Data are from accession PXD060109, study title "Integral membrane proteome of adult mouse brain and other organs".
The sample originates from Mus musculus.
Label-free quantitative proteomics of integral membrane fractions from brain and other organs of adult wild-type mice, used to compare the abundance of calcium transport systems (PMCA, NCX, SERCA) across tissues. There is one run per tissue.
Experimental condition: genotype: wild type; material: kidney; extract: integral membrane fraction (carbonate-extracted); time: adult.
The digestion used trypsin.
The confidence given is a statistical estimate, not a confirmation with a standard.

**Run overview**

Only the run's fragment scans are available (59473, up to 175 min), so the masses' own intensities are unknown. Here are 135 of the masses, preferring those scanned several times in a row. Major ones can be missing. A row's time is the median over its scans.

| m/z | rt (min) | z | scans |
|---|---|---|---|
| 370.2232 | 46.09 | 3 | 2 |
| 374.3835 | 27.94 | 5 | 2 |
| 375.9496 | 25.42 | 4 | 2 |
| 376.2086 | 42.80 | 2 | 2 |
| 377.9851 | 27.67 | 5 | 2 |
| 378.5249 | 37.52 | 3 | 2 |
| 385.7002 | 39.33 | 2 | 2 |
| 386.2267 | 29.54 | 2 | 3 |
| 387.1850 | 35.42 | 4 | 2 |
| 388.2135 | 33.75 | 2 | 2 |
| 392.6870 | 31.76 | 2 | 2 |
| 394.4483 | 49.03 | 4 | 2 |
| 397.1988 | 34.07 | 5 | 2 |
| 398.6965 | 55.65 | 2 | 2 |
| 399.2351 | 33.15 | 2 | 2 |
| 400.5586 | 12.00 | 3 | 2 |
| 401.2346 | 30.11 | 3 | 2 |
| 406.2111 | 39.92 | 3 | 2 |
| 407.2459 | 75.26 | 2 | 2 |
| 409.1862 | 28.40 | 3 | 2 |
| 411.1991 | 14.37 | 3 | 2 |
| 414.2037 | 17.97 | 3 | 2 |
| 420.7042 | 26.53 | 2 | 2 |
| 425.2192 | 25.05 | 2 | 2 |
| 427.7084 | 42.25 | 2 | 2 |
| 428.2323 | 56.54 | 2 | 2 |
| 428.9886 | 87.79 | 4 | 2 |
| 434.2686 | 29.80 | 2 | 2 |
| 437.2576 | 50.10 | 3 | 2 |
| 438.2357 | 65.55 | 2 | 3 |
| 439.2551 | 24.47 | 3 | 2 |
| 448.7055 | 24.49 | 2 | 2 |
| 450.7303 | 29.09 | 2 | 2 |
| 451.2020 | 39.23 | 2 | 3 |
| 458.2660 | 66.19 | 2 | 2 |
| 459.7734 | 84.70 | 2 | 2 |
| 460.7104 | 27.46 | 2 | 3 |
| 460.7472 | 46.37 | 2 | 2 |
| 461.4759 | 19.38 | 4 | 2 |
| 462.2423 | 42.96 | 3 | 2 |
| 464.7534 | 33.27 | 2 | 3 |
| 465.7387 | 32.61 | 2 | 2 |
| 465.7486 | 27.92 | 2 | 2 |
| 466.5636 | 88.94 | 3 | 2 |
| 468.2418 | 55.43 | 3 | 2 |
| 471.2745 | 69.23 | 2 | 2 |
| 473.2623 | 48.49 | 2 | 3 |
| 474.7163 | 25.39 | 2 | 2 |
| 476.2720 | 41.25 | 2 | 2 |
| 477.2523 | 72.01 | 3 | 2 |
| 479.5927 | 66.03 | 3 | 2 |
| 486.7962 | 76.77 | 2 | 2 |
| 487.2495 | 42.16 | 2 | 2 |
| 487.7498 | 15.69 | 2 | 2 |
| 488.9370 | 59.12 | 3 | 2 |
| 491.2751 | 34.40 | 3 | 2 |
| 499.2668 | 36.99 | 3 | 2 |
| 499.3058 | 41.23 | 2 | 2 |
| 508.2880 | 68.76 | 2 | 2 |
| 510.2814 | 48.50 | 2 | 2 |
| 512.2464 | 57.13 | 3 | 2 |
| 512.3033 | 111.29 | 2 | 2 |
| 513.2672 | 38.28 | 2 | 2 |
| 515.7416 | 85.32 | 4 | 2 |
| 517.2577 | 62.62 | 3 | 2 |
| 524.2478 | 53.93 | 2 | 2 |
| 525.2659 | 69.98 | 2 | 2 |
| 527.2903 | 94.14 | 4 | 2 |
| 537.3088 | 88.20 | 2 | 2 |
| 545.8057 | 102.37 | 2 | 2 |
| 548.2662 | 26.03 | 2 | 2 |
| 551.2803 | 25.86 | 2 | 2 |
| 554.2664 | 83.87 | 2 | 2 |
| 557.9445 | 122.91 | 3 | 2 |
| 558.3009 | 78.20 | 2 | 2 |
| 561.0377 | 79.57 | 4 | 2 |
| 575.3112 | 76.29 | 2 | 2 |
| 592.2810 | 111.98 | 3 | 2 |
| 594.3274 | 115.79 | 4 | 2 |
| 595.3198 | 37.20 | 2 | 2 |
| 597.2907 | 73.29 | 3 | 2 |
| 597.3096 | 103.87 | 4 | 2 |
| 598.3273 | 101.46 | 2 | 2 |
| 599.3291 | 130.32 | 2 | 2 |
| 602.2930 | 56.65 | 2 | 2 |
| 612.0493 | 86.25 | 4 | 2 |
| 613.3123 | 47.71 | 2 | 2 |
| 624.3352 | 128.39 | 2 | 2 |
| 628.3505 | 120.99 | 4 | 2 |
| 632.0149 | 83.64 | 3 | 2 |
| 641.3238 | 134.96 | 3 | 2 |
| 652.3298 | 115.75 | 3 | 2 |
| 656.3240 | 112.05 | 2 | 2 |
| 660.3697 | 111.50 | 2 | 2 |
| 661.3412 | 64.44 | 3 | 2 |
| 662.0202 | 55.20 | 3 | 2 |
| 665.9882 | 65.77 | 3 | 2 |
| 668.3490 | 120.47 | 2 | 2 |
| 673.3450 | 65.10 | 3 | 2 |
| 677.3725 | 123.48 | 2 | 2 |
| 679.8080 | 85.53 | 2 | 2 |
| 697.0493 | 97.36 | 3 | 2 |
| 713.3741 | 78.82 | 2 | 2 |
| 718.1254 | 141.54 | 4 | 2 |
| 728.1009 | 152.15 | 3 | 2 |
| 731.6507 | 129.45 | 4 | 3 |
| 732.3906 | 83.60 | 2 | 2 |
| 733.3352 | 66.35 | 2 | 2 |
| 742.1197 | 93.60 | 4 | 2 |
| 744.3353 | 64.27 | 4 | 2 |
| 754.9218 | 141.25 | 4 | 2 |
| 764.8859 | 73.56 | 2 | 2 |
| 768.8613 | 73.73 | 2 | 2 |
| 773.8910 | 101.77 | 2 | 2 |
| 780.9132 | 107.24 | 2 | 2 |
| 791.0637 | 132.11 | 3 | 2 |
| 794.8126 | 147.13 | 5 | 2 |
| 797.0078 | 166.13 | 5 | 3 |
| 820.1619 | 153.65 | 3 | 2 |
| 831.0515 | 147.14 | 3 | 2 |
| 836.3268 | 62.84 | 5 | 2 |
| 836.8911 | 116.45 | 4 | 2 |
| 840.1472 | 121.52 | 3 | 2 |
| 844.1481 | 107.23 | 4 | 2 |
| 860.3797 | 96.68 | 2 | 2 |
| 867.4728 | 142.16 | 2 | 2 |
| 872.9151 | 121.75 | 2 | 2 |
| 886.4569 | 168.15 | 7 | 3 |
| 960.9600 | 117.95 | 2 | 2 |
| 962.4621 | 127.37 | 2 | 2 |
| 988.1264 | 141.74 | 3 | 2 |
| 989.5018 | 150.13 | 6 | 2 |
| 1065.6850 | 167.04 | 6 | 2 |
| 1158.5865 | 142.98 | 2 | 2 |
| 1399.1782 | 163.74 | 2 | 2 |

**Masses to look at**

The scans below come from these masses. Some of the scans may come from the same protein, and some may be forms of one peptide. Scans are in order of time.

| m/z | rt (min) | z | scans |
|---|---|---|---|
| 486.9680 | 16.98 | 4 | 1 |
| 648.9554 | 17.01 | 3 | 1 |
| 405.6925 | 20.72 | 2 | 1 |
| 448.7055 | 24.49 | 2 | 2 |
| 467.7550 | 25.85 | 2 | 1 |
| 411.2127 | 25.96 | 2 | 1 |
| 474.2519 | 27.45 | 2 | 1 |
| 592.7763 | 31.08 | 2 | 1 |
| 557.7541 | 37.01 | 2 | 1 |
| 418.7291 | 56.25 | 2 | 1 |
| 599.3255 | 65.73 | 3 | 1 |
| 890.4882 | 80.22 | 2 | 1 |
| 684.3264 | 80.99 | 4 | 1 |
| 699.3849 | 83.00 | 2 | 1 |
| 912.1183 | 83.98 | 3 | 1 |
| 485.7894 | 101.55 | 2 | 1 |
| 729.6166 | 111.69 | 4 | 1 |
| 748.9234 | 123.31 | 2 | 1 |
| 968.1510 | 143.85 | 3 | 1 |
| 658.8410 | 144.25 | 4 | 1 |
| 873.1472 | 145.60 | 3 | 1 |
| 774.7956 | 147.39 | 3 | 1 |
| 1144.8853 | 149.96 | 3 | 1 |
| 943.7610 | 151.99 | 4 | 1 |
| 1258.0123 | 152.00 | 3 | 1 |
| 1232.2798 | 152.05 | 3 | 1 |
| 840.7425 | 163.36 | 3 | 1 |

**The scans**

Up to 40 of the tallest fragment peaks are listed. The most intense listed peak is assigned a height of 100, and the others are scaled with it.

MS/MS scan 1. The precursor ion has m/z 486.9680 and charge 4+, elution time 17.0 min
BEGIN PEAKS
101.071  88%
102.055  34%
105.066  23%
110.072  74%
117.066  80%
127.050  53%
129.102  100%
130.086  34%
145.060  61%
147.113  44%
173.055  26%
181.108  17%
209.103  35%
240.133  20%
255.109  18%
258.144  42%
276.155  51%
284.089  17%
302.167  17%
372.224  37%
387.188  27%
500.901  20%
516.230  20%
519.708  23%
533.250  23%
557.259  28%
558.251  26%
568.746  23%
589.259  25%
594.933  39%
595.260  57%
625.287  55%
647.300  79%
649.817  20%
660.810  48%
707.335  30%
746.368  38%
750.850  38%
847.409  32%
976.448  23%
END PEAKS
Hits:
1) GSQGDSDGKHETVNQEEK (high)
From: Ephrin-B1 (Efnb1, P52795)
Peaks accounted for:
m/z 101.071: imm Q
m/z 102.055: imm E
m/z 110.072: imm H
m/z 117.066: a2
m/z 127.050: b2-H2O
m/z 129.102: y1-H2O
m/z 130.086: y1-NH3
m/z 145.060: b2
m/z 147.113: y1
m/z 173.055: internal-GD
m/z 255.109: b3-H2O
m/z 258.144: y2-H2O
m/z 276.155: y2
m/z 387.188: y3-H2O
m/z 500.901: y13 3+
m/z 516.230: y4-NH3
m/z 533.250: y4
m/z 557.259: y9 2+
m/z 558.251: y15 3+
m/z 647.300: y5
m/z 649.817: y11 2+
m/z 707.335: y12 2+
m/z 746.368: y6
m/z 750.850: y13 2+
m/z 847.409: y7
m/z 976.448: y8

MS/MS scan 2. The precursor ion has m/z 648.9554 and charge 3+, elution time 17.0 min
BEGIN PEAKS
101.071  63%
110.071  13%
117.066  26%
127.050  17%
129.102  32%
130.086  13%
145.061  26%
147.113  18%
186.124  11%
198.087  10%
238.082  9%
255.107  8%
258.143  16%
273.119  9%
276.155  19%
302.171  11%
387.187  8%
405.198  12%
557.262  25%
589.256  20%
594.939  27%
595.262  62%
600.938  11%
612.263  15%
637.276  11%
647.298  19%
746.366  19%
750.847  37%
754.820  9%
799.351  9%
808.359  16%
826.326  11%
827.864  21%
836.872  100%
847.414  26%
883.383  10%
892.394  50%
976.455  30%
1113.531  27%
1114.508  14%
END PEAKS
The same neutral mass as scan 1, in a different charge state and at about the same time. The peaks in common include scan 1's y1, y2, y5, y6, y7, y8, y9 2+ and y13 2+.
Hits:
1) GSQGDSDGKHETVNQEEK (high)
From: Ephrin-B1 (Efnb1, P52795)
Peaks accounted for:
m/z 101.071: imm Q
m/z 110.071: imm H
m/z 117.066: a2
m/z 127.050: b2-H2O
m/z 129.102: y1-H2O
m/z 130.086: y1-NH3
m/z 145.061: b2
m/z 147.113: y1
m/z 186.124: internal-GK
m/z 255.107: b3-H2O
m/z 258.143: y2-H2O
m/z 273.119: b3
m/z 276.155: y2
m/z 387.187: y3-H2O
m/z 405.198: y3
m/z 557.262: y9 2+
m/z 600.938: y16 3+
m/z 647.298: y5
m/z 746.366: y6
m/z 750.847: y13 2+
m/z 799.351: y14-H2O 2+
m/z 808.359: y14 2+
m/z 827.864: y15-H2O 2+
m/z 836.872: y15 2+
m/z 847.414: y7
m/z 892.394: y16-NH3 2+
m/z 976.455: y8

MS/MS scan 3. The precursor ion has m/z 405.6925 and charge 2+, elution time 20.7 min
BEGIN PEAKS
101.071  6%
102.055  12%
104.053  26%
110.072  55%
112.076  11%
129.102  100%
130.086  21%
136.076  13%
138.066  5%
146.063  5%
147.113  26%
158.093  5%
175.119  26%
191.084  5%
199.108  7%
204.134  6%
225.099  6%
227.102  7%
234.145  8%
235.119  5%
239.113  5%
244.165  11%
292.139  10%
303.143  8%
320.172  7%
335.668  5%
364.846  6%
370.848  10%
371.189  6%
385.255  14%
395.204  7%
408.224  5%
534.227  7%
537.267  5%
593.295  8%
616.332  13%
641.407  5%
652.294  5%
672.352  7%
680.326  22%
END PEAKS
Hits: none found

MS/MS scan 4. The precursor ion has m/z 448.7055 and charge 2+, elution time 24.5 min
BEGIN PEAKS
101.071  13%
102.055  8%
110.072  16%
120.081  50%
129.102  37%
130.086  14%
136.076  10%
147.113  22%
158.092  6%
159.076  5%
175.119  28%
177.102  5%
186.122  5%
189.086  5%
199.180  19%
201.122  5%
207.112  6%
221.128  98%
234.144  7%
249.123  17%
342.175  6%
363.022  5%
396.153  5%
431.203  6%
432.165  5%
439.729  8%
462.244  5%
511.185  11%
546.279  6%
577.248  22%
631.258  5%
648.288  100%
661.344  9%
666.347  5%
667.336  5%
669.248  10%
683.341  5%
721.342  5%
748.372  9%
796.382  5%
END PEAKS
Hits:
1) TFAQNC[Carbamidomethyl]R (fairly high)
From: F-box/LRR-repeat protein 20 (Fbxl20, Q9CZV8) (or a close relative)
Peaks accounted for:
m/z 101.071: imm Q
m/z 120.081: imm F
m/z 158.092: y1-NH3
m/z 175.119: y1
m/z 221.128: a2
m/z 249.123: b2
m/z 432.165: y3-NH3
m/z 577.248: y4
m/z 631.258: y5-NH3
m/z 648.288: y5

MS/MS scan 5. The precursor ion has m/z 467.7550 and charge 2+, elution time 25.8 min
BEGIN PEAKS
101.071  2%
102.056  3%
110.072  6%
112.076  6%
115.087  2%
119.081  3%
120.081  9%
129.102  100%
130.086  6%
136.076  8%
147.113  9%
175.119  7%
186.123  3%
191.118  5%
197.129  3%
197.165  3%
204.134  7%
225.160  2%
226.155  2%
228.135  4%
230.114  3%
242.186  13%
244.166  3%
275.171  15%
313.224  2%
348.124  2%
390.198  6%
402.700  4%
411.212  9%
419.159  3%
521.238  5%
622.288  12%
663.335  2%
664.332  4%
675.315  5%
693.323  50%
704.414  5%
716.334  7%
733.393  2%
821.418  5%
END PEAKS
Hits:
1) LKATMDAGK (high)
From: Adenylate kinase 2, mitochondrial (Ak2, Q9WTP6)
Peaks accounted for:
m/z 129.102: y1-H2O
m/z 130.086: y1-NH3
m/z 147.113: y1
m/z 186.123: y2-H2O
m/z 204.134: y2
m/z 225.160: b2-NH3
m/z 242.186: b2
m/z 275.171: y3
m/z 313.224: b3
m/z 348.124: internal-TMD
m/z 390.198: y4
m/z 402.700: y8-NH3 2+
m/z 411.212: y8 2+
m/z 419.159: internal-ATMD
m/z 521.238: y5
m/z 622.288: y6
m/z 675.315: y7-H2O
m/z 693.323: y7
m/z 821.418: y8

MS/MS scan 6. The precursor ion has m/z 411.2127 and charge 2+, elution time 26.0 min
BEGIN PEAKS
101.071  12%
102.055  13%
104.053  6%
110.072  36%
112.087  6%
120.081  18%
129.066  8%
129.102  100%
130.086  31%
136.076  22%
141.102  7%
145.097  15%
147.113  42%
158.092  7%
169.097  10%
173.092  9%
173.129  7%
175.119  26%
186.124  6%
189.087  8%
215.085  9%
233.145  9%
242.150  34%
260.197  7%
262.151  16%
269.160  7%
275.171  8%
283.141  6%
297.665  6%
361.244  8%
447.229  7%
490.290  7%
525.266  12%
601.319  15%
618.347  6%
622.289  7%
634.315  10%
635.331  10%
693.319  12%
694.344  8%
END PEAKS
Against scan 5, the neutral mass is about 113.08 Da lighter. Shared peaks include that scan's y1, y3, y6 and y7.
Hits:
1) KATMDAGK (high)
From: Adenylate kinase 2, mitochondrial (Ak2, Q9WTP6)
Peaks accounted for:
m/z 104.053: imm M
m/z 129.102: y1-H2O
m/z 130.086: y1-NH3
m/z 147.113: y1
m/z 186.124: y2-H2O
m/z 275.171: y3
m/z 622.289: y6
m/z 693.319: y7

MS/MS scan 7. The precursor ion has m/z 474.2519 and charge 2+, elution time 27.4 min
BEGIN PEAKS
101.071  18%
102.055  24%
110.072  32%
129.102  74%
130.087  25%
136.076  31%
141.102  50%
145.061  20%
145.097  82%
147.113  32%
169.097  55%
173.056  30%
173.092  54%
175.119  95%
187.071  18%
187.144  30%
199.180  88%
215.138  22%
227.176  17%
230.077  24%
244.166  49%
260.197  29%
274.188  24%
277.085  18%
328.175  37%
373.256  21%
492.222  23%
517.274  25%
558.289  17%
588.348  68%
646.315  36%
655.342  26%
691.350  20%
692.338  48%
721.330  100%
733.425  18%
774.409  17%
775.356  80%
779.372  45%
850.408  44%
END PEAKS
Hits:
1) LITQC[Carbamidomethyl]NAK (fairly high)
From: Receptor-type tyrosine-protein phosphatase gamma (Ptprg, Q05909)
Peaks accounted for:
m/z 101.071: imm Q
m/z 129.102: y1-H2O
m/z 130.087: y1-NH3
m/z 147.113: y1
m/z 199.180: a2
m/z 227.176: b2
m/z 492.222: y4
m/z 721.330: y6
Another precursor seems to contribute: DGGESQVVR (2+), giving b2 173.056, y1 175.119, b3 230.077, y2 274.188, y3 373.256, y5 588.348, y7 774.409

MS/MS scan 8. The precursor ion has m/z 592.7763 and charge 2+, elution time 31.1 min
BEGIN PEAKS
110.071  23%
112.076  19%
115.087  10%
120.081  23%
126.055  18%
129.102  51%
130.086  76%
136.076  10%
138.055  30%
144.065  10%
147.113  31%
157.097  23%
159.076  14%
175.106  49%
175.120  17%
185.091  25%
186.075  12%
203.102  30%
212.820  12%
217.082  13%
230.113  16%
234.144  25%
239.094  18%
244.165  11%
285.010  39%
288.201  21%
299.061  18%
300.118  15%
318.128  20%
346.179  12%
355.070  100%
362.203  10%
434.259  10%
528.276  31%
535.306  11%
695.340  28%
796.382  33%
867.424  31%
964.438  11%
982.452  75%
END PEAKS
Hits:
1) TTDATC[Carbamidomethyl]TSLSK (high)
From: F-box/LRR-repeat protein 20 (Fbxl20, Q9CZV8)
Peaks accounted for:
m/z 129.102: y1-H2O
m/z 130.086: y1-NH3
m/z 147.113: y1
m/z 175.106: a2
m/z 185.091: b2-H2O
m/z 203.102: b2
m/z 217.082: internal-TD
m/z 234.144: y2
m/z 300.118: b3-H2O
m/z 318.128: b3
m/z 434.259: y4
m/z 535.306: y5
m/z 695.340: y6
m/z 796.382: y7
m/z 867.424: y8
m/z 964.438: y9-H2O
m/z 982.452: y9

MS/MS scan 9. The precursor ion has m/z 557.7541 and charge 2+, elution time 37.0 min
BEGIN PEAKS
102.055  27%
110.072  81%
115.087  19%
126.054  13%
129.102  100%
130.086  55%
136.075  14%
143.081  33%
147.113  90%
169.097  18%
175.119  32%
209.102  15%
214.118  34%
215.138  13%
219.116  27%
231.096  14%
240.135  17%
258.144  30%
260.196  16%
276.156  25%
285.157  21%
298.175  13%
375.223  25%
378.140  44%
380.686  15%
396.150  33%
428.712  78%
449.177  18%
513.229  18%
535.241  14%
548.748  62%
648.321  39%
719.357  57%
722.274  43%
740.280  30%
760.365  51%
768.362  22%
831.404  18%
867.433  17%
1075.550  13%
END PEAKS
Hits:
1) EEHASADVEK (high)
From: Ras-related protein Rab-8A (Rab8a, P55258)
Peaks accounted for:
m/z 102.055: a1
m/z 110.072: imm H
m/z 129.102: y1-H2O
m/z 130.086: y1-NH3
m/z 147.113: y1
m/z 209.102: internal-HA
m/z 231.096: a2
m/z 258.144: y2-H2O
m/z 276.156: y2
m/z 375.223: y3
m/z 378.140: b3-H2O
m/z 396.150: b3
m/z 428.712: y8 2+
m/z 449.177: b4-H2O
m/z 548.748: precursor-H2O 2+
m/z 648.321: y6
m/z 719.357: y7
m/z 722.274: b7-H2O
m/z 740.280: b7

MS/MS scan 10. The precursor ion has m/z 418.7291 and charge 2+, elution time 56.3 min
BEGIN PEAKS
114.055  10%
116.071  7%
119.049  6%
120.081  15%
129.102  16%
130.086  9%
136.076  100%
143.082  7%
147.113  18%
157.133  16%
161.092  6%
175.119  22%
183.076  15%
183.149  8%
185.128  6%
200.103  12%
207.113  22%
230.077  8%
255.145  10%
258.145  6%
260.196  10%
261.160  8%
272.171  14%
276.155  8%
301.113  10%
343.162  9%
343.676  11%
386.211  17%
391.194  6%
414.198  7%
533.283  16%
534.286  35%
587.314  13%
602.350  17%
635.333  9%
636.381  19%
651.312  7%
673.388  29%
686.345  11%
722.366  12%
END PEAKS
Hits:
1) YADNILK (high)
From: UDP-N-acetylglucosamine transporter (Slc35a3, Q8R1T4) (or a close relative)
Peaks accounted for:
m/z 129.102: y1-H2O
m/z 130.086: y1-NH3
m/z 136.076: imm Y
m/z 147.113: y1
m/z 207.113: a2
m/z 260.196: y2
m/z 301.113: internal-ADN
m/z 343.162: internal-DNI
m/z 414.198: internal-ADNI
m/z 602.350: y5
m/z 673.388: y6

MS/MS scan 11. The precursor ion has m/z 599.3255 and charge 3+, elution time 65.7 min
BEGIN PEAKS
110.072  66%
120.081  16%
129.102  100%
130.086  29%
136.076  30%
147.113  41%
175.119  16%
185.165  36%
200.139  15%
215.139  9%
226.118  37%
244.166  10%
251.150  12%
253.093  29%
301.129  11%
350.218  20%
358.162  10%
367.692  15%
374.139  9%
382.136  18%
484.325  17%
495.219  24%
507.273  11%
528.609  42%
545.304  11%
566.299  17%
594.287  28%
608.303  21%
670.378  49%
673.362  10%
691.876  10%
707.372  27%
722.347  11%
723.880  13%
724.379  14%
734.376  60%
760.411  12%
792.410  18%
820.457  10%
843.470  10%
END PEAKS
Hits:
1) VLHDEILNKPM[Oxidation]ETLK (high)
From: UDP-N-acetylglucosamine transporter (Slc35a3, Q8R1T4)
Peaks accounted for:
m/z 110.072: imm H
m/z 129.102: y1-H2O
m/z 130.086: y1-NH3
m/z 147.113: y1
m/z 185.165: a2
m/z 350.218: b3
m/z 358.162: internal-DEI
m/z 367.692: y6 2+
m/z 374.139: internal-PM[Oxidation]E
m/z 382.136: internal-HDE
m/z 495.219: internal-LHDE
m/z 528.609: y13 3+
m/z 545.304: y9 2+
m/z 566.299: y14 3+
m/z 594.287: b5
m/z 670.378: y6-CH4SO
m/z 691.876: y12-CH4SO 2+
m/z 707.372: b6
m/z 723.880: y12 2+
m/z 724.379: y12 2+ M+1
m/z 734.376: y6
m/z 760.411: y13-CH4SO 2+
m/z 792.410: y13 2+
m/z 820.457: b7

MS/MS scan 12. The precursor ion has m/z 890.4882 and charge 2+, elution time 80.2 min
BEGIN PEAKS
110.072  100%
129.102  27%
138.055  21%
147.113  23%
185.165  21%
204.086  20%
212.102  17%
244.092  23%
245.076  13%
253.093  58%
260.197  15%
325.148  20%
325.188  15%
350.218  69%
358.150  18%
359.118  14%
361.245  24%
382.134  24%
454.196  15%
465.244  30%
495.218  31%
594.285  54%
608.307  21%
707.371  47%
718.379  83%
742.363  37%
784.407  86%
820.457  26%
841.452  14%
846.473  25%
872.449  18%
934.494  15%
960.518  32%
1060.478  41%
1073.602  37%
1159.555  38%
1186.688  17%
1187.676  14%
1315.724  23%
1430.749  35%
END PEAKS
Compared with scan 11, this peptide measures about 15.99 Da lighter. Shared peaks include scan 11's b3, b5, b6, b7 and y1. Moved by the same mass, divided by the ion's charge: that scan's y6 to 718.379, y13 2+ to 784.407.
Hits:
1) VLHDEILNKPMETLK (high)
From: UDP-N-acetylglucosamine transporter (Slc35a3, Q8R1T4)
Peaks accounted for:
m/z 110.072: imm H
m/z 129.102: y1-H2O
m/z 147.113: y1
m/z 185.165: a2
m/z 245.076: internal-DE
m/z 253.093: internal-HD
m/z 260.197: y2
m/z 350.218: b3
m/z 361.245: y3
m/z 382.134: internal-HDE
m/z 465.244: b4
m/z 495.218: internal-LHDE
m/z 594.285: b5
m/z 707.371: b6
m/z 718.379: y6
m/z 784.407: y13 2+
m/z 820.457: b7
m/z 846.473: y7
m/z 934.494: b8
m/z 960.518: y8
m/z 1073.602: y9
m/z 1186.688: y10
m/z 1315.724: y11
m/z 1430.749: y12

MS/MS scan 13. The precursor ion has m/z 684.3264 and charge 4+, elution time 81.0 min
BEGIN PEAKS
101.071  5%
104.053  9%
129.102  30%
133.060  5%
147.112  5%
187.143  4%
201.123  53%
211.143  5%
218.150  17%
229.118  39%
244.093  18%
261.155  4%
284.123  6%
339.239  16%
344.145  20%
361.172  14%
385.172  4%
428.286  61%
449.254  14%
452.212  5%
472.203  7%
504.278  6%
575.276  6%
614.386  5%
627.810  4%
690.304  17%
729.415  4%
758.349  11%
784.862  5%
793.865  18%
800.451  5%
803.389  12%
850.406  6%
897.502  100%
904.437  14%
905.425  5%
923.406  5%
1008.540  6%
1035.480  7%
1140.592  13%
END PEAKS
Hits:
1) KVEEANKAEENGSEALMTLDDQANK (fairly high)
From: Disabled homolog 2 (Dab2, P98078)
Peaks accounted for:
m/z 101.071: imm Q
m/z 104.053: imm M
m/z 129.102: y1-H2O
m/z 147.112: y1
m/z 211.143: b2-NH3
m/z 261.155: y2
m/z 344.145: internal-LDD
m/z 472.203: internal-LDDQ
m/z 575.276: y5
m/z 690.304: y6
m/z 758.349: b14 2+
m/z 784.862: b15-H2O 2+
m/z 793.865: b15 2+
m/z 803.389: y7
m/z 850.406: b16 2+
m/z 904.437: y8
m/z 1035.480: y9

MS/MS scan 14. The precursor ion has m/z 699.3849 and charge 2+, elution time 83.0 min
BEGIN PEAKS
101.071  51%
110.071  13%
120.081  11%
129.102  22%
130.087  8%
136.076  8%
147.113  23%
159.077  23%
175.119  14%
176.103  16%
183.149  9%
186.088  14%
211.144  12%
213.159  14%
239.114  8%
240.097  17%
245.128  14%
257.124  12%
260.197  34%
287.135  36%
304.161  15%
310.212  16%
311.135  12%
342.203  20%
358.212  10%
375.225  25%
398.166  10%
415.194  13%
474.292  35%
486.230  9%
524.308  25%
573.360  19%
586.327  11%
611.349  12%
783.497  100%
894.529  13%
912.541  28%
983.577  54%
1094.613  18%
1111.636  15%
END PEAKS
Hits:
1) TGQQAEPLVVDLK (high)
From: Disabled homolog 2 (Dab2, P98078)
Peaks accounted for:
m/z 101.071: imm Q
m/z 129.102: y1-H2O
m/z 130.087: y1-NH3
m/z 147.113: y1
m/z 159.077: b2
m/z 183.149: internal-PL-CO
m/z 186.088: internal-GQ
m/z 211.144: internal-PL
m/z 213.159: internal-LV
m/z 257.124: internal-QQ
m/z 260.197: y2
m/z 287.135: b3
m/z 310.212: internal-PLV
m/z 375.225: y3
m/z 398.166: b4-NH3
m/z 415.194: b4
m/z 474.292: y4
m/z 486.230: b5
m/z 524.308: internal-PLVVD
m/z 573.360: y5
m/z 611.349: y11-H2O 2+
m/z 783.497: y7
m/z 894.529: y8-H2O
m/z 912.541: y8
m/z 983.577: y9
m/z 1094.613: y10-NH3
m/z 1111.636: y10

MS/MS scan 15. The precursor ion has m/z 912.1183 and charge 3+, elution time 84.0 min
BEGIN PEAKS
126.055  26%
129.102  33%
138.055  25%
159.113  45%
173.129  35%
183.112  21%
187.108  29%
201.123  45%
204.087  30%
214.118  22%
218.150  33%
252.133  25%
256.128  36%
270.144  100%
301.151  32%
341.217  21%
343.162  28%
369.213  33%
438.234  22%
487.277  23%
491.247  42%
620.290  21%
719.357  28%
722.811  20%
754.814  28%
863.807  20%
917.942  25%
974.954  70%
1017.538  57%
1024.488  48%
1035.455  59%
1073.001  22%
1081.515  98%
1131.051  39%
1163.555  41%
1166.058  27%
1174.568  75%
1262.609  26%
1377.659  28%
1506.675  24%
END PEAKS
Hits:
1) ISSVSVNVNTNLEDVKSNDVEGSEAK (high)
From: Solute carrier family 26 member 6 (Slc26a6, Q8CIW6)
Peaks accounted for:
m/z 129.102: y1-H2O
m/z 159.113: internal-SV-CO
m/z 173.129: a2
m/z 183.112: b2-H2O
m/z 187.108: internal-SV
m/z 201.123: b2
m/z 214.118: internal-VN
m/z 218.150: y2
m/z 270.144: b3-H2O
m/z 301.151: internal-SVN
m/z 369.213: b4-H2O
m/z 491.247: y5
m/z 620.290: y6
m/z 719.357: y7
m/z 917.942: y17 2+
m/z 974.954: y18 2+
m/z 1024.488: y19 2+
m/z 1035.455: y10
m/z 1073.001: y20-NH3 2+
m/z 1081.515: y20 2+
m/z 1131.051: y21 2+
m/z 1163.555: y11
m/z 1166.058: y22-NH3 2+
m/z 1174.568: y22 2+
m/z 1262.609: y12
m/z 1377.659: y13
m/z 1506.675: y14

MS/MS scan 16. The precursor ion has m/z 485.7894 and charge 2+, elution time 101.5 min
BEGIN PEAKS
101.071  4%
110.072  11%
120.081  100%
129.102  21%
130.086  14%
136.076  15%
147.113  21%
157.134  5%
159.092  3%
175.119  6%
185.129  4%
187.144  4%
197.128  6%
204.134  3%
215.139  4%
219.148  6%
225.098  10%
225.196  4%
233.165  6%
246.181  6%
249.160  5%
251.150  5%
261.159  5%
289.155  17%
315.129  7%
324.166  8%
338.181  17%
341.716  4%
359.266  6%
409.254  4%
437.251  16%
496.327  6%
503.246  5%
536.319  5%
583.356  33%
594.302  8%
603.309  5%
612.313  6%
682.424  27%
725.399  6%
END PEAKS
Hits: no reliable match

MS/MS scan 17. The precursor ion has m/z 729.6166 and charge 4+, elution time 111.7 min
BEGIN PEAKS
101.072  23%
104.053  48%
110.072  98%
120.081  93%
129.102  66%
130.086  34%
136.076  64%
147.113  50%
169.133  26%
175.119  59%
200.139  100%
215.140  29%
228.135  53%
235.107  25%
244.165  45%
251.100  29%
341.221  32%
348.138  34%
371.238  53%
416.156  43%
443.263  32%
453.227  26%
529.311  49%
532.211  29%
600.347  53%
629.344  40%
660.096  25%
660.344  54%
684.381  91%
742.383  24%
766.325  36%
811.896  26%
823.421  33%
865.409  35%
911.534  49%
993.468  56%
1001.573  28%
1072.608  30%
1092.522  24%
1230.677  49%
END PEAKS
Hits:
1) DYHVERPLLNQEQLEDLGHWGPAAK (fairly high)
From: Solute carrier family 26 member 6 (Slc26a6, Q8CIW6)
Peaks accounted for:
m/z 101.072: imm Q
m/z 110.072: imm H
m/z 129.102: y1-H2O
m/z 130.086: y1-NH3
m/z 136.076: imm Y
m/z 147.113: y1
m/z 200.139: y2-H2O
m/z 251.100: a2
m/z 341.221: internal-LLN
m/z 416.156: b3
m/z 443.263: y5
m/z 629.344: y6
m/z 660.096: y23 4+
m/z 660.344: y23 4+ M+1
m/z 811.896: b13 2+
m/z 823.421: y8
m/z 993.468: b8-NH3

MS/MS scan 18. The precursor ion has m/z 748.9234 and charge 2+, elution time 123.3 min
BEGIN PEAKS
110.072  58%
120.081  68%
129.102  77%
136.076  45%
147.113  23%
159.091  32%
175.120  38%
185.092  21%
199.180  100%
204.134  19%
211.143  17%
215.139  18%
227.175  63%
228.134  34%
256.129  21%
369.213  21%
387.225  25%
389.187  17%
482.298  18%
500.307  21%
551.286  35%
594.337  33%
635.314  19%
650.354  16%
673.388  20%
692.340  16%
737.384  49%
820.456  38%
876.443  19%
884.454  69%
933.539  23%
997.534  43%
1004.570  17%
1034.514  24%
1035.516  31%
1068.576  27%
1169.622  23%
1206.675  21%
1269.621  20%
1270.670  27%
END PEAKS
Hits:
1) ILTTALFSVSM[Oxidation]LGK (high)
From: UDP-N-acetylglucosamine transporter (Slc35a3, Q8R1T4)
Peaks accounted for:
m/z 120.081: imm F
m/z 129.102: y1-H2O
m/z 147.113: y1
m/z 199.180: a2
m/z 204.134: y2
m/z 215.139: internal-LT
m/z 227.175: b2
m/z 387.225: internal-LTTA
m/z 482.298: b5-H2O
m/z 500.307: b5
m/z 551.286: y5
m/z 650.354: y6
m/z 673.388: y7-CH4SO
m/z 737.384: y7
m/z 820.456: y8-CH4SO
m/z 884.454: y8
m/z 933.539: y9-CH4SO
m/z 997.534: y9
m/z 1068.576: y10
m/z 1169.622: y11
m/z 1206.675: y12-CH4SO
m/z 1270.670: y12

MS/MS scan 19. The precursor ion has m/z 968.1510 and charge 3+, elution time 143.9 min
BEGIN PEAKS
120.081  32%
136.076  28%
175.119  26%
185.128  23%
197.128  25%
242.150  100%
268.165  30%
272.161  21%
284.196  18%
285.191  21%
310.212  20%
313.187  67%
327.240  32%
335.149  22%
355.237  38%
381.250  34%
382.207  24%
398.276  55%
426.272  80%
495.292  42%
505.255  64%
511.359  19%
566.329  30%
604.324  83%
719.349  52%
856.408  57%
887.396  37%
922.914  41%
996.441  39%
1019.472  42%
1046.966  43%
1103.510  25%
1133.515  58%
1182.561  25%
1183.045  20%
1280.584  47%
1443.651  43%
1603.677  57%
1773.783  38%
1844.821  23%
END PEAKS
Hits:
1) AGLLALSALTFAGLC[Carbamidomethyl]YFNYHDVGIC[Carbamidomethyl]R (high)
From: Succinate dehydrogenase [ubiquinone] cytochrome b small subunit, mitochondrial (Sdhd, Q9CXV1)
Peaks accounted for:
m/z 120.081: imm F
m/z 136.076: imm Y
m/z 175.119: y1
m/z 185.128: internal-LA
m/z 242.150: b3
m/z 272.161: internal-ALS
m/z 284.196: internal-GLL
m/z 327.240: a4
m/z 335.149: y2
m/z 355.237: b4
m/z 398.276: a5
m/z 426.272: b5
m/z 505.255: y4
m/z 604.324: y5
m/z 719.349: y6
m/z 856.408: y7
m/z 887.396: y14 2+
m/z 922.914: y15 2+
m/z 996.441: y16 2+
m/z 1019.472: y8
m/z 1046.966: y17 2+
m/z 1103.510: y18 2+
m/z 1133.515: y9
m/z 1280.584: y10
m/z 1443.651: y11
m/z 1603.677: y12
m/z 1773.783: y14
m/z 1844.821: y15

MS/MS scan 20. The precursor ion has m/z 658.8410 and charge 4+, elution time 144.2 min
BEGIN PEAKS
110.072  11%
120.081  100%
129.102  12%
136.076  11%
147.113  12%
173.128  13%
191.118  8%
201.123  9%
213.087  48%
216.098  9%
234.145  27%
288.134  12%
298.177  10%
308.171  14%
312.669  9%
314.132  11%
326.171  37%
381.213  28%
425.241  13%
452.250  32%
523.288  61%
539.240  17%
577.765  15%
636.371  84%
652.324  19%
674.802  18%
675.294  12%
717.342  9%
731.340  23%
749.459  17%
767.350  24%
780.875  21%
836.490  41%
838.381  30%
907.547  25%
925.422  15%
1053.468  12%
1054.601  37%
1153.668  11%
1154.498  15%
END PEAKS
Hits:
1) GIHC[Carbamidomethyl]AIDASQTPDIVFASILAAFSK (high)
From: Adenylate kinase 2, mitochondrial (Ak2, Q9WTP6)
Peaks accounted for:
m/z 110.072: imm H
m/z 120.081: imm F
m/z 129.102: y1-H2O
m/z 147.113: y1
m/z 173.128: internal-SI-CO
m/z 201.123: internal-SI
m/z 213.087: internal-PD
m/z 216.098: internal-SQ
m/z 234.145: y2
m/z 308.171: b3
m/z 314.132: internal-TPD
m/z 326.171: internal-PDI
m/z 381.213: y3
m/z 425.241: internal-PDIV
m/z 452.250: y4
m/z 523.288: y5
m/z 539.240: b5
m/z 577.765: b11 2+
m/z 636.371: y6
m/z 652.324: b6
m/z 674.802: b13-H2O 2+
m/z 675.294: b13-NH3 2+
m/z 731.340: b14-H2O 2+
m/z 749.459: y7
m/z 767.350: b7
m/z 780.875: b15-H2O 2+
m/z 836.490: y8
m/z 838.381: b8
m/z 925.422: b9
m/z 1053.468: b10
m/z 1054.601: y10
m/z 1153.668: y11

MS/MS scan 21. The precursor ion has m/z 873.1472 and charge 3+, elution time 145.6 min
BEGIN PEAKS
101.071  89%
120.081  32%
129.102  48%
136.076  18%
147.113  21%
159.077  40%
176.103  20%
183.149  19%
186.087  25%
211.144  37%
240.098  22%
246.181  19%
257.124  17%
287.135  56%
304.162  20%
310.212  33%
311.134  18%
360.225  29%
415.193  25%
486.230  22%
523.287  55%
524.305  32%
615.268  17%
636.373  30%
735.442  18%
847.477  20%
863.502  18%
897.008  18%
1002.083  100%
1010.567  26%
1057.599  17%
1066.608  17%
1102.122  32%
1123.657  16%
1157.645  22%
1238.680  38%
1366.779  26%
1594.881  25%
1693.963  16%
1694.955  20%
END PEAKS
Relative to scan 14, the neutral mass is about 1219.66 Da heavier. Shared peaks include that scan's b2, b3, b4, b5 and y1. Moved by the same mass: that scan's y3 to 1594.881 (y13 here), y4 to 1693.963 (y14 here).
Hits:
1) TGQQAEPLVVDLKDLFQVIYNVK (high)
From: Disabled homolog 2 (Dab2, P98078)
Peaks accounted for:
m/z 101.071: imm Q
m/z 120.081: imm F
m/z 129.102: y1-H2O
m/z 136.076: imm Y
m/z 147.113: y1
m/z 159.077: b2
m/z 183.149: internal-PL-CO
m/z 186.087: internal-GQ
m/z 211.144: internal-PL
m/z 246.181: y2
m/z 257.124: internal-QQ
m/z 287.135: b3
m/z 310.212: internal-PLV
m/z 360.225: y3
m/z 415.193: b4
m/z 486.230: b5
m/z 523.287: y4
m/z 524.305: internal-PLVVD
m/z 615.268: b6
m/z 636.373: y5
m/z 735.442: y6
m/z 847.477: y14 2+
m/z 863.502: y7
m/z 897.008: y15 2+
m/z 1002.083: y17 2+
m/z 1010.567: y8
m/z 1057.599: y18-H2O 2+
m/z 1066.608: y18 2+
m/z 1102.122: y19 2+
m/z 1123.657: y9
m/z 1157.645: y20-NH3 2+
m/z 1238.680: y10
m/z 1366.779: y11
m/z 1594.881: y13
m/z 1693.963: y14
m/z 1694.955: y14 M+1

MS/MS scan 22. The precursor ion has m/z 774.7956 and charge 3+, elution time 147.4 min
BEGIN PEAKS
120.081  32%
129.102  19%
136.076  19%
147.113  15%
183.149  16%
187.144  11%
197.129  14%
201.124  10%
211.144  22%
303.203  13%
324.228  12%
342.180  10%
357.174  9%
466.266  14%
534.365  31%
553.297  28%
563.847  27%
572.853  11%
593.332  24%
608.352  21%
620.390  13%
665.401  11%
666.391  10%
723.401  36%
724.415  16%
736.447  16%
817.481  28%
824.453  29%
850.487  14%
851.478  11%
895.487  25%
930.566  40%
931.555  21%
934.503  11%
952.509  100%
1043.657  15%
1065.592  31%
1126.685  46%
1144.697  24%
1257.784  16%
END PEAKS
Hits:
1) LPLPIPGELLTLIGATGISYGVK (high)
From: Solute carrier family 26 member 6 (Slc26a6, Q8CIW6)
Peaks accounted for:
m/z 129.102: y1-H2O
m/z 136.076: imm Y
m/z 147.113: y1
m/z 183.149: a2
m/z 201.124: internal-IS
m/z 211.144: b2
m/z 303.203: y3
m/z 324.228: b3
m/z 466.266: y4
m/z 534.365: b5
m/z 553.297: y5
m/z 723.401: y7
m/z 817.481: b8
m/z 824.453: y8
m/z 895.487: y9
m/z 930.566: b9
m/z 934.503: y10-H2O
m/z 952.509: y10
m/z 1043.657: b10
m/z 1065.592: y11
m/z 1126.685: b11-H2O
m/z 1144.697: b11
m/z 1257.784: b12

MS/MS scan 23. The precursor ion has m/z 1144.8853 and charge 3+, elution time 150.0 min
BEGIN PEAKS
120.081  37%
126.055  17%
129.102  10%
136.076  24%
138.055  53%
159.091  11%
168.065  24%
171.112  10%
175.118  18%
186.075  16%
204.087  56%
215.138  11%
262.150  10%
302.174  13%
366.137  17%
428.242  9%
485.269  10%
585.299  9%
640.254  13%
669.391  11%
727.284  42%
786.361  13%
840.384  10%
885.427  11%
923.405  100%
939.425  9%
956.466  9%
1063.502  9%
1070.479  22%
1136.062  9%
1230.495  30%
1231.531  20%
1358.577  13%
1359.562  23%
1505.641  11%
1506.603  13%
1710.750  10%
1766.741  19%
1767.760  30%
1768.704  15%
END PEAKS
Hits:
1) VDSNQELVALGLSNLIGGFFQC[Carbamidomethyl]FPVSC[Carbamidomethyl]SMSR (fairly high)
From: Solute carrier family 26 member 6 (Slc26a6, Q8CIW6)
Peaks accounted for:
m/z 120.081: imm F
m/z 171.112: internal-VA
m/z 175.118: y1
m/z 262.150: y2
m/z 640.254: y5
m/z 727.284: y6
m/z 786.361: b7
m/z 885.427: b8
m/z 923.405: y8
m/z 956.466: b9
m/z 1070.479: y9
m/z 1230.495: y10
m/z 1505.641: y12
m/z 1766.741: y15

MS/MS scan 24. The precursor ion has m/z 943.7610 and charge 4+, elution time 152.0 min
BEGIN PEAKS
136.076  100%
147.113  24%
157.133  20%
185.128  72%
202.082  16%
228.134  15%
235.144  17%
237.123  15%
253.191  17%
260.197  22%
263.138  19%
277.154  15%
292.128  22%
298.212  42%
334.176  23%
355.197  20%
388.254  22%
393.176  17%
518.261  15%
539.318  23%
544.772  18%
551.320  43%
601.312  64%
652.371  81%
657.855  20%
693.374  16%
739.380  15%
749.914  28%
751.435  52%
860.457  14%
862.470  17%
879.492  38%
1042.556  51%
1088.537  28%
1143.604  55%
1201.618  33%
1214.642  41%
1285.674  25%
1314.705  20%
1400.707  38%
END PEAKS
Hits:
1) LAIPSGIYTLQNNLLYVALSNLDAATYQVTYQLK (fairly high)
From: UDP-N-acetylglucosamine transporter (Slc35a3, Q8R1T4)
Peaks accounted for:
m/z 136.076: imm Y
m/z 147.113: y1
m/z 157.133: a2
m/z 185.128: b2
m/z 202.082: internal-SN
m/z 228.134: internal-NL
m/z 235.144: internal-YV-CO
m/z 260.197: y2
m/z 263.138: internal-YV
m/z 277.154: internal-IY
m/z 292.128: internal-YQ
m/z 298.212: b3
m/z 334.176: internal-GIY
m/z 355.197: internal-IPSG
m/z 388.254: y3
m/z 393.176: internal-TYQ
m/z 518.261: internal-PSGIY
m/z 539.318: b6
m/z 551.320: y4
m/z 652.371: y5
m/z 751.435: y6
m/z 862.470: y7-NH3
m/z 879.492: y7
m/z 1042.556: y8
m/z 1143.604: y9
m/z 1214.642: y10
m/z 1285.674: y11
m/z 1400.707: y12

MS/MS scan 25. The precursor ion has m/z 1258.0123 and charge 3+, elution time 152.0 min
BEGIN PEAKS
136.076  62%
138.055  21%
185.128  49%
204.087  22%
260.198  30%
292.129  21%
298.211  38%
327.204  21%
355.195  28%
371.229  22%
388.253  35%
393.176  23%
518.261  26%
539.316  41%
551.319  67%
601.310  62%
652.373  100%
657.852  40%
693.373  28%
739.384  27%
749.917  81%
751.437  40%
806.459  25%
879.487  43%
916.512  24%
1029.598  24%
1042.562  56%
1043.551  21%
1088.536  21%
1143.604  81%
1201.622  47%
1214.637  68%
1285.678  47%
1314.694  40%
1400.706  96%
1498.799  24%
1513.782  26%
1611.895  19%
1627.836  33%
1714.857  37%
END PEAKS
The same neutral mass as scan 24, at another charge and at about the same time. The peaks in common include that scan's y5, y6, y7, y8, y9, y10, y11 and y12.
Hits:
1) LAIPSGIYTLQNNLLYVALSNLDAATYQVTYQLK (high)
From: UDP-N-acetylglucosamine transporter (Slc35a3, Q8R1T4)
Peaks accounted for:
m/z 136.076: imm Y
m/z 185.128: b2
m/z 260.198: y2
m/z 292.129: internal-YQ
m/z 298.211: b3
m/z 355.195: internal-IPSG
m/z 371.229: y3-NH3
m/z 388.253: y3
m/z 393.176: internal-TYQ
m/z 518.261: internal-PSGIY
m/z 539.316: b6
m/z 551.319: y4
m/z 652.373: y5
m/z 751.437: y6
m/z 879.487: y7
m/z 916.512: b9
m/z 1029.598: b10
m/z 1042.562: y8
m/z 1143.604: y9
m/z 1214.637: y10
m/z 1285.678: y11
m/z 1400.706: y12
m/z 1498.799: b14
m/z 1513.782: y13
m/z 1611.895: b15
m/z 1627.836: y14
m/z 1714.857: y15

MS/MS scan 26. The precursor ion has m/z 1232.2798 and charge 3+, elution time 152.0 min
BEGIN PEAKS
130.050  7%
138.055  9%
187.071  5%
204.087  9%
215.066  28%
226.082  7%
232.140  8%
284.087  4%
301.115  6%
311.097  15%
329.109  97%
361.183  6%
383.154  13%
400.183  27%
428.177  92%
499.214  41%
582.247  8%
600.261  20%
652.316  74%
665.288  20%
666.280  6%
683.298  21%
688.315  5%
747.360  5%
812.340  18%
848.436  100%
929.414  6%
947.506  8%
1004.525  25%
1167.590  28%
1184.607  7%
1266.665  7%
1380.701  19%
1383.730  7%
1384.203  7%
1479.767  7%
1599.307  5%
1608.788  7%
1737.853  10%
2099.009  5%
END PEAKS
Hits: unassigned

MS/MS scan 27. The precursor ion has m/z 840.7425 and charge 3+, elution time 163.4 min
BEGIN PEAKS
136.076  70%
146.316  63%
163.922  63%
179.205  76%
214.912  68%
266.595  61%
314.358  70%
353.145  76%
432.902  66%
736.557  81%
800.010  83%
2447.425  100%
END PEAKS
Hits: not identified

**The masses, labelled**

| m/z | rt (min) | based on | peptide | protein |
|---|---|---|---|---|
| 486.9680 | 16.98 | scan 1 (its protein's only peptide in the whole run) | GSQGDSDGKHETVNQEEK | Efnb1 (rests on one peptide) |
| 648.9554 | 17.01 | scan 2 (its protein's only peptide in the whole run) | GSQGDSDGKHETVNQEEK | Efnb1 (rests on one peptide) |
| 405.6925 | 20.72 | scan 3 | unlabelled | - |
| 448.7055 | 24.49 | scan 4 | TFAQNC[Carbamidomethyl]R | Fbxl20 (or a close relative) |
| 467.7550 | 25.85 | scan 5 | LKATMDAGK | Ak2 |
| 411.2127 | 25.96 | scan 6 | KATMDAGK | Ak2 |
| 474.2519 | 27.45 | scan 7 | LITQC[Carbamidomethyl]NAK | Ptprg |
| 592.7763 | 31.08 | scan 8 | TTDATC[Carbamidomethyl]TSLSK | Fbxl20 |
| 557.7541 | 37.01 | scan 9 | EEHASADVEK | Rab8a |
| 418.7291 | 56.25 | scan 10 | YADNILK | Slc35a3 (or a close relative) |
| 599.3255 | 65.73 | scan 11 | VLHDEILNKPM[Oxidation]ETLK | Slc35a3 |
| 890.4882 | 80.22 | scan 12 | VLHDEILNKPMETLK | Slc35a3 |
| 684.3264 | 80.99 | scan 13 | KVEEANKAEENGSEALMTLDDQANK | Dab2 |
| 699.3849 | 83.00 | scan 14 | TGQQAEPLVVDLK | Dab2 |
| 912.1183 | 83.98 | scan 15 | ISSVSVNVNTNLEDVKSNDVEGSEAK | Slc26a6 |
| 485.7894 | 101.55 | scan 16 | unlabelled | - |
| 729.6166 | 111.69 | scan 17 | DYHVERPLLNQEQLEDLGHWGPAAK | Slc26a6 |
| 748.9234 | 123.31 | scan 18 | ILTTALFSVSM[Oxidation]LGK | Slc35a3 |
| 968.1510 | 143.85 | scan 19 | AGLLALSALTFAGLC[Carbamidomethyl]YFNYHDVGIC[Carbamidomethyl]R | Sdhd |
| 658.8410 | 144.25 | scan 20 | GIHC[Carbamidomethyl]AIDASQTPDIVFASILAAFSK | Ak2 |
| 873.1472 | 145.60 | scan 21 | TGQQAEPLVVDLKDLFQVIYNVK | Dab2 |
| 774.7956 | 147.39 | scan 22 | LPLPIPGELLTLIGATGISYGVK | Slc26a6 |
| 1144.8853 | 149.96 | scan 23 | VDSNQELVALGLSNLIGGFFQC[Carbamidomethyl]FPVSC[Carbamidomethyl]SMSR | Slc26a6 |
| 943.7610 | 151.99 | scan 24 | LAIPSGIYTLQNNLLYVALSNLDAATYQVTYQLK | Slc35a3 |
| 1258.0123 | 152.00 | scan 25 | LAIPSGIYTLQNNLLYVALSNLDAATYQVTYQLK | Slc35a3 |
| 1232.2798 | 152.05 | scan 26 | unlabelled | - |
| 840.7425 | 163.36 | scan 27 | unlabelled | - |

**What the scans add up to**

- Scans 4 and 8: 2 peptides of F-box/LRR-repeat protein 20 (Fbxl20, Q9CZV8). These scans cover residues 111-117 and 130-140 of its 436 residues. 1 of the peptides could also come from a close relative.
- Scans 5, 6 and 20: 3 peptides of Adenylate kinase 2, mitochondrial (Ak2, Q9WTP6). These scans cover residues 64-72 and 205-229 of its 239 residues.
- Scans 10, 11, 12, 18, 24 and 25: 4 peptides of UDP-N-acetylglucosamine transporter (Slc35a3, Q8R1T4). These scans cover residues 72-134 and 265-271 of its 326 residues. 1 of the peptides could also come from a close relative.
- Scans 13, 14 and 21: 3 peptides of Disabled homolog 2 (Dab2, P98078). These scans cover residues 151-173 and 181-205 of its 766 residues.
- Scans 15, 17, 22 and 23: 4 peptides of Solute carrier family 26 member 6 (Slc26a6, Q8CIW6). These scans cover residues 30-54, 292-314, 375-405 and 606-631 of its 758 residues.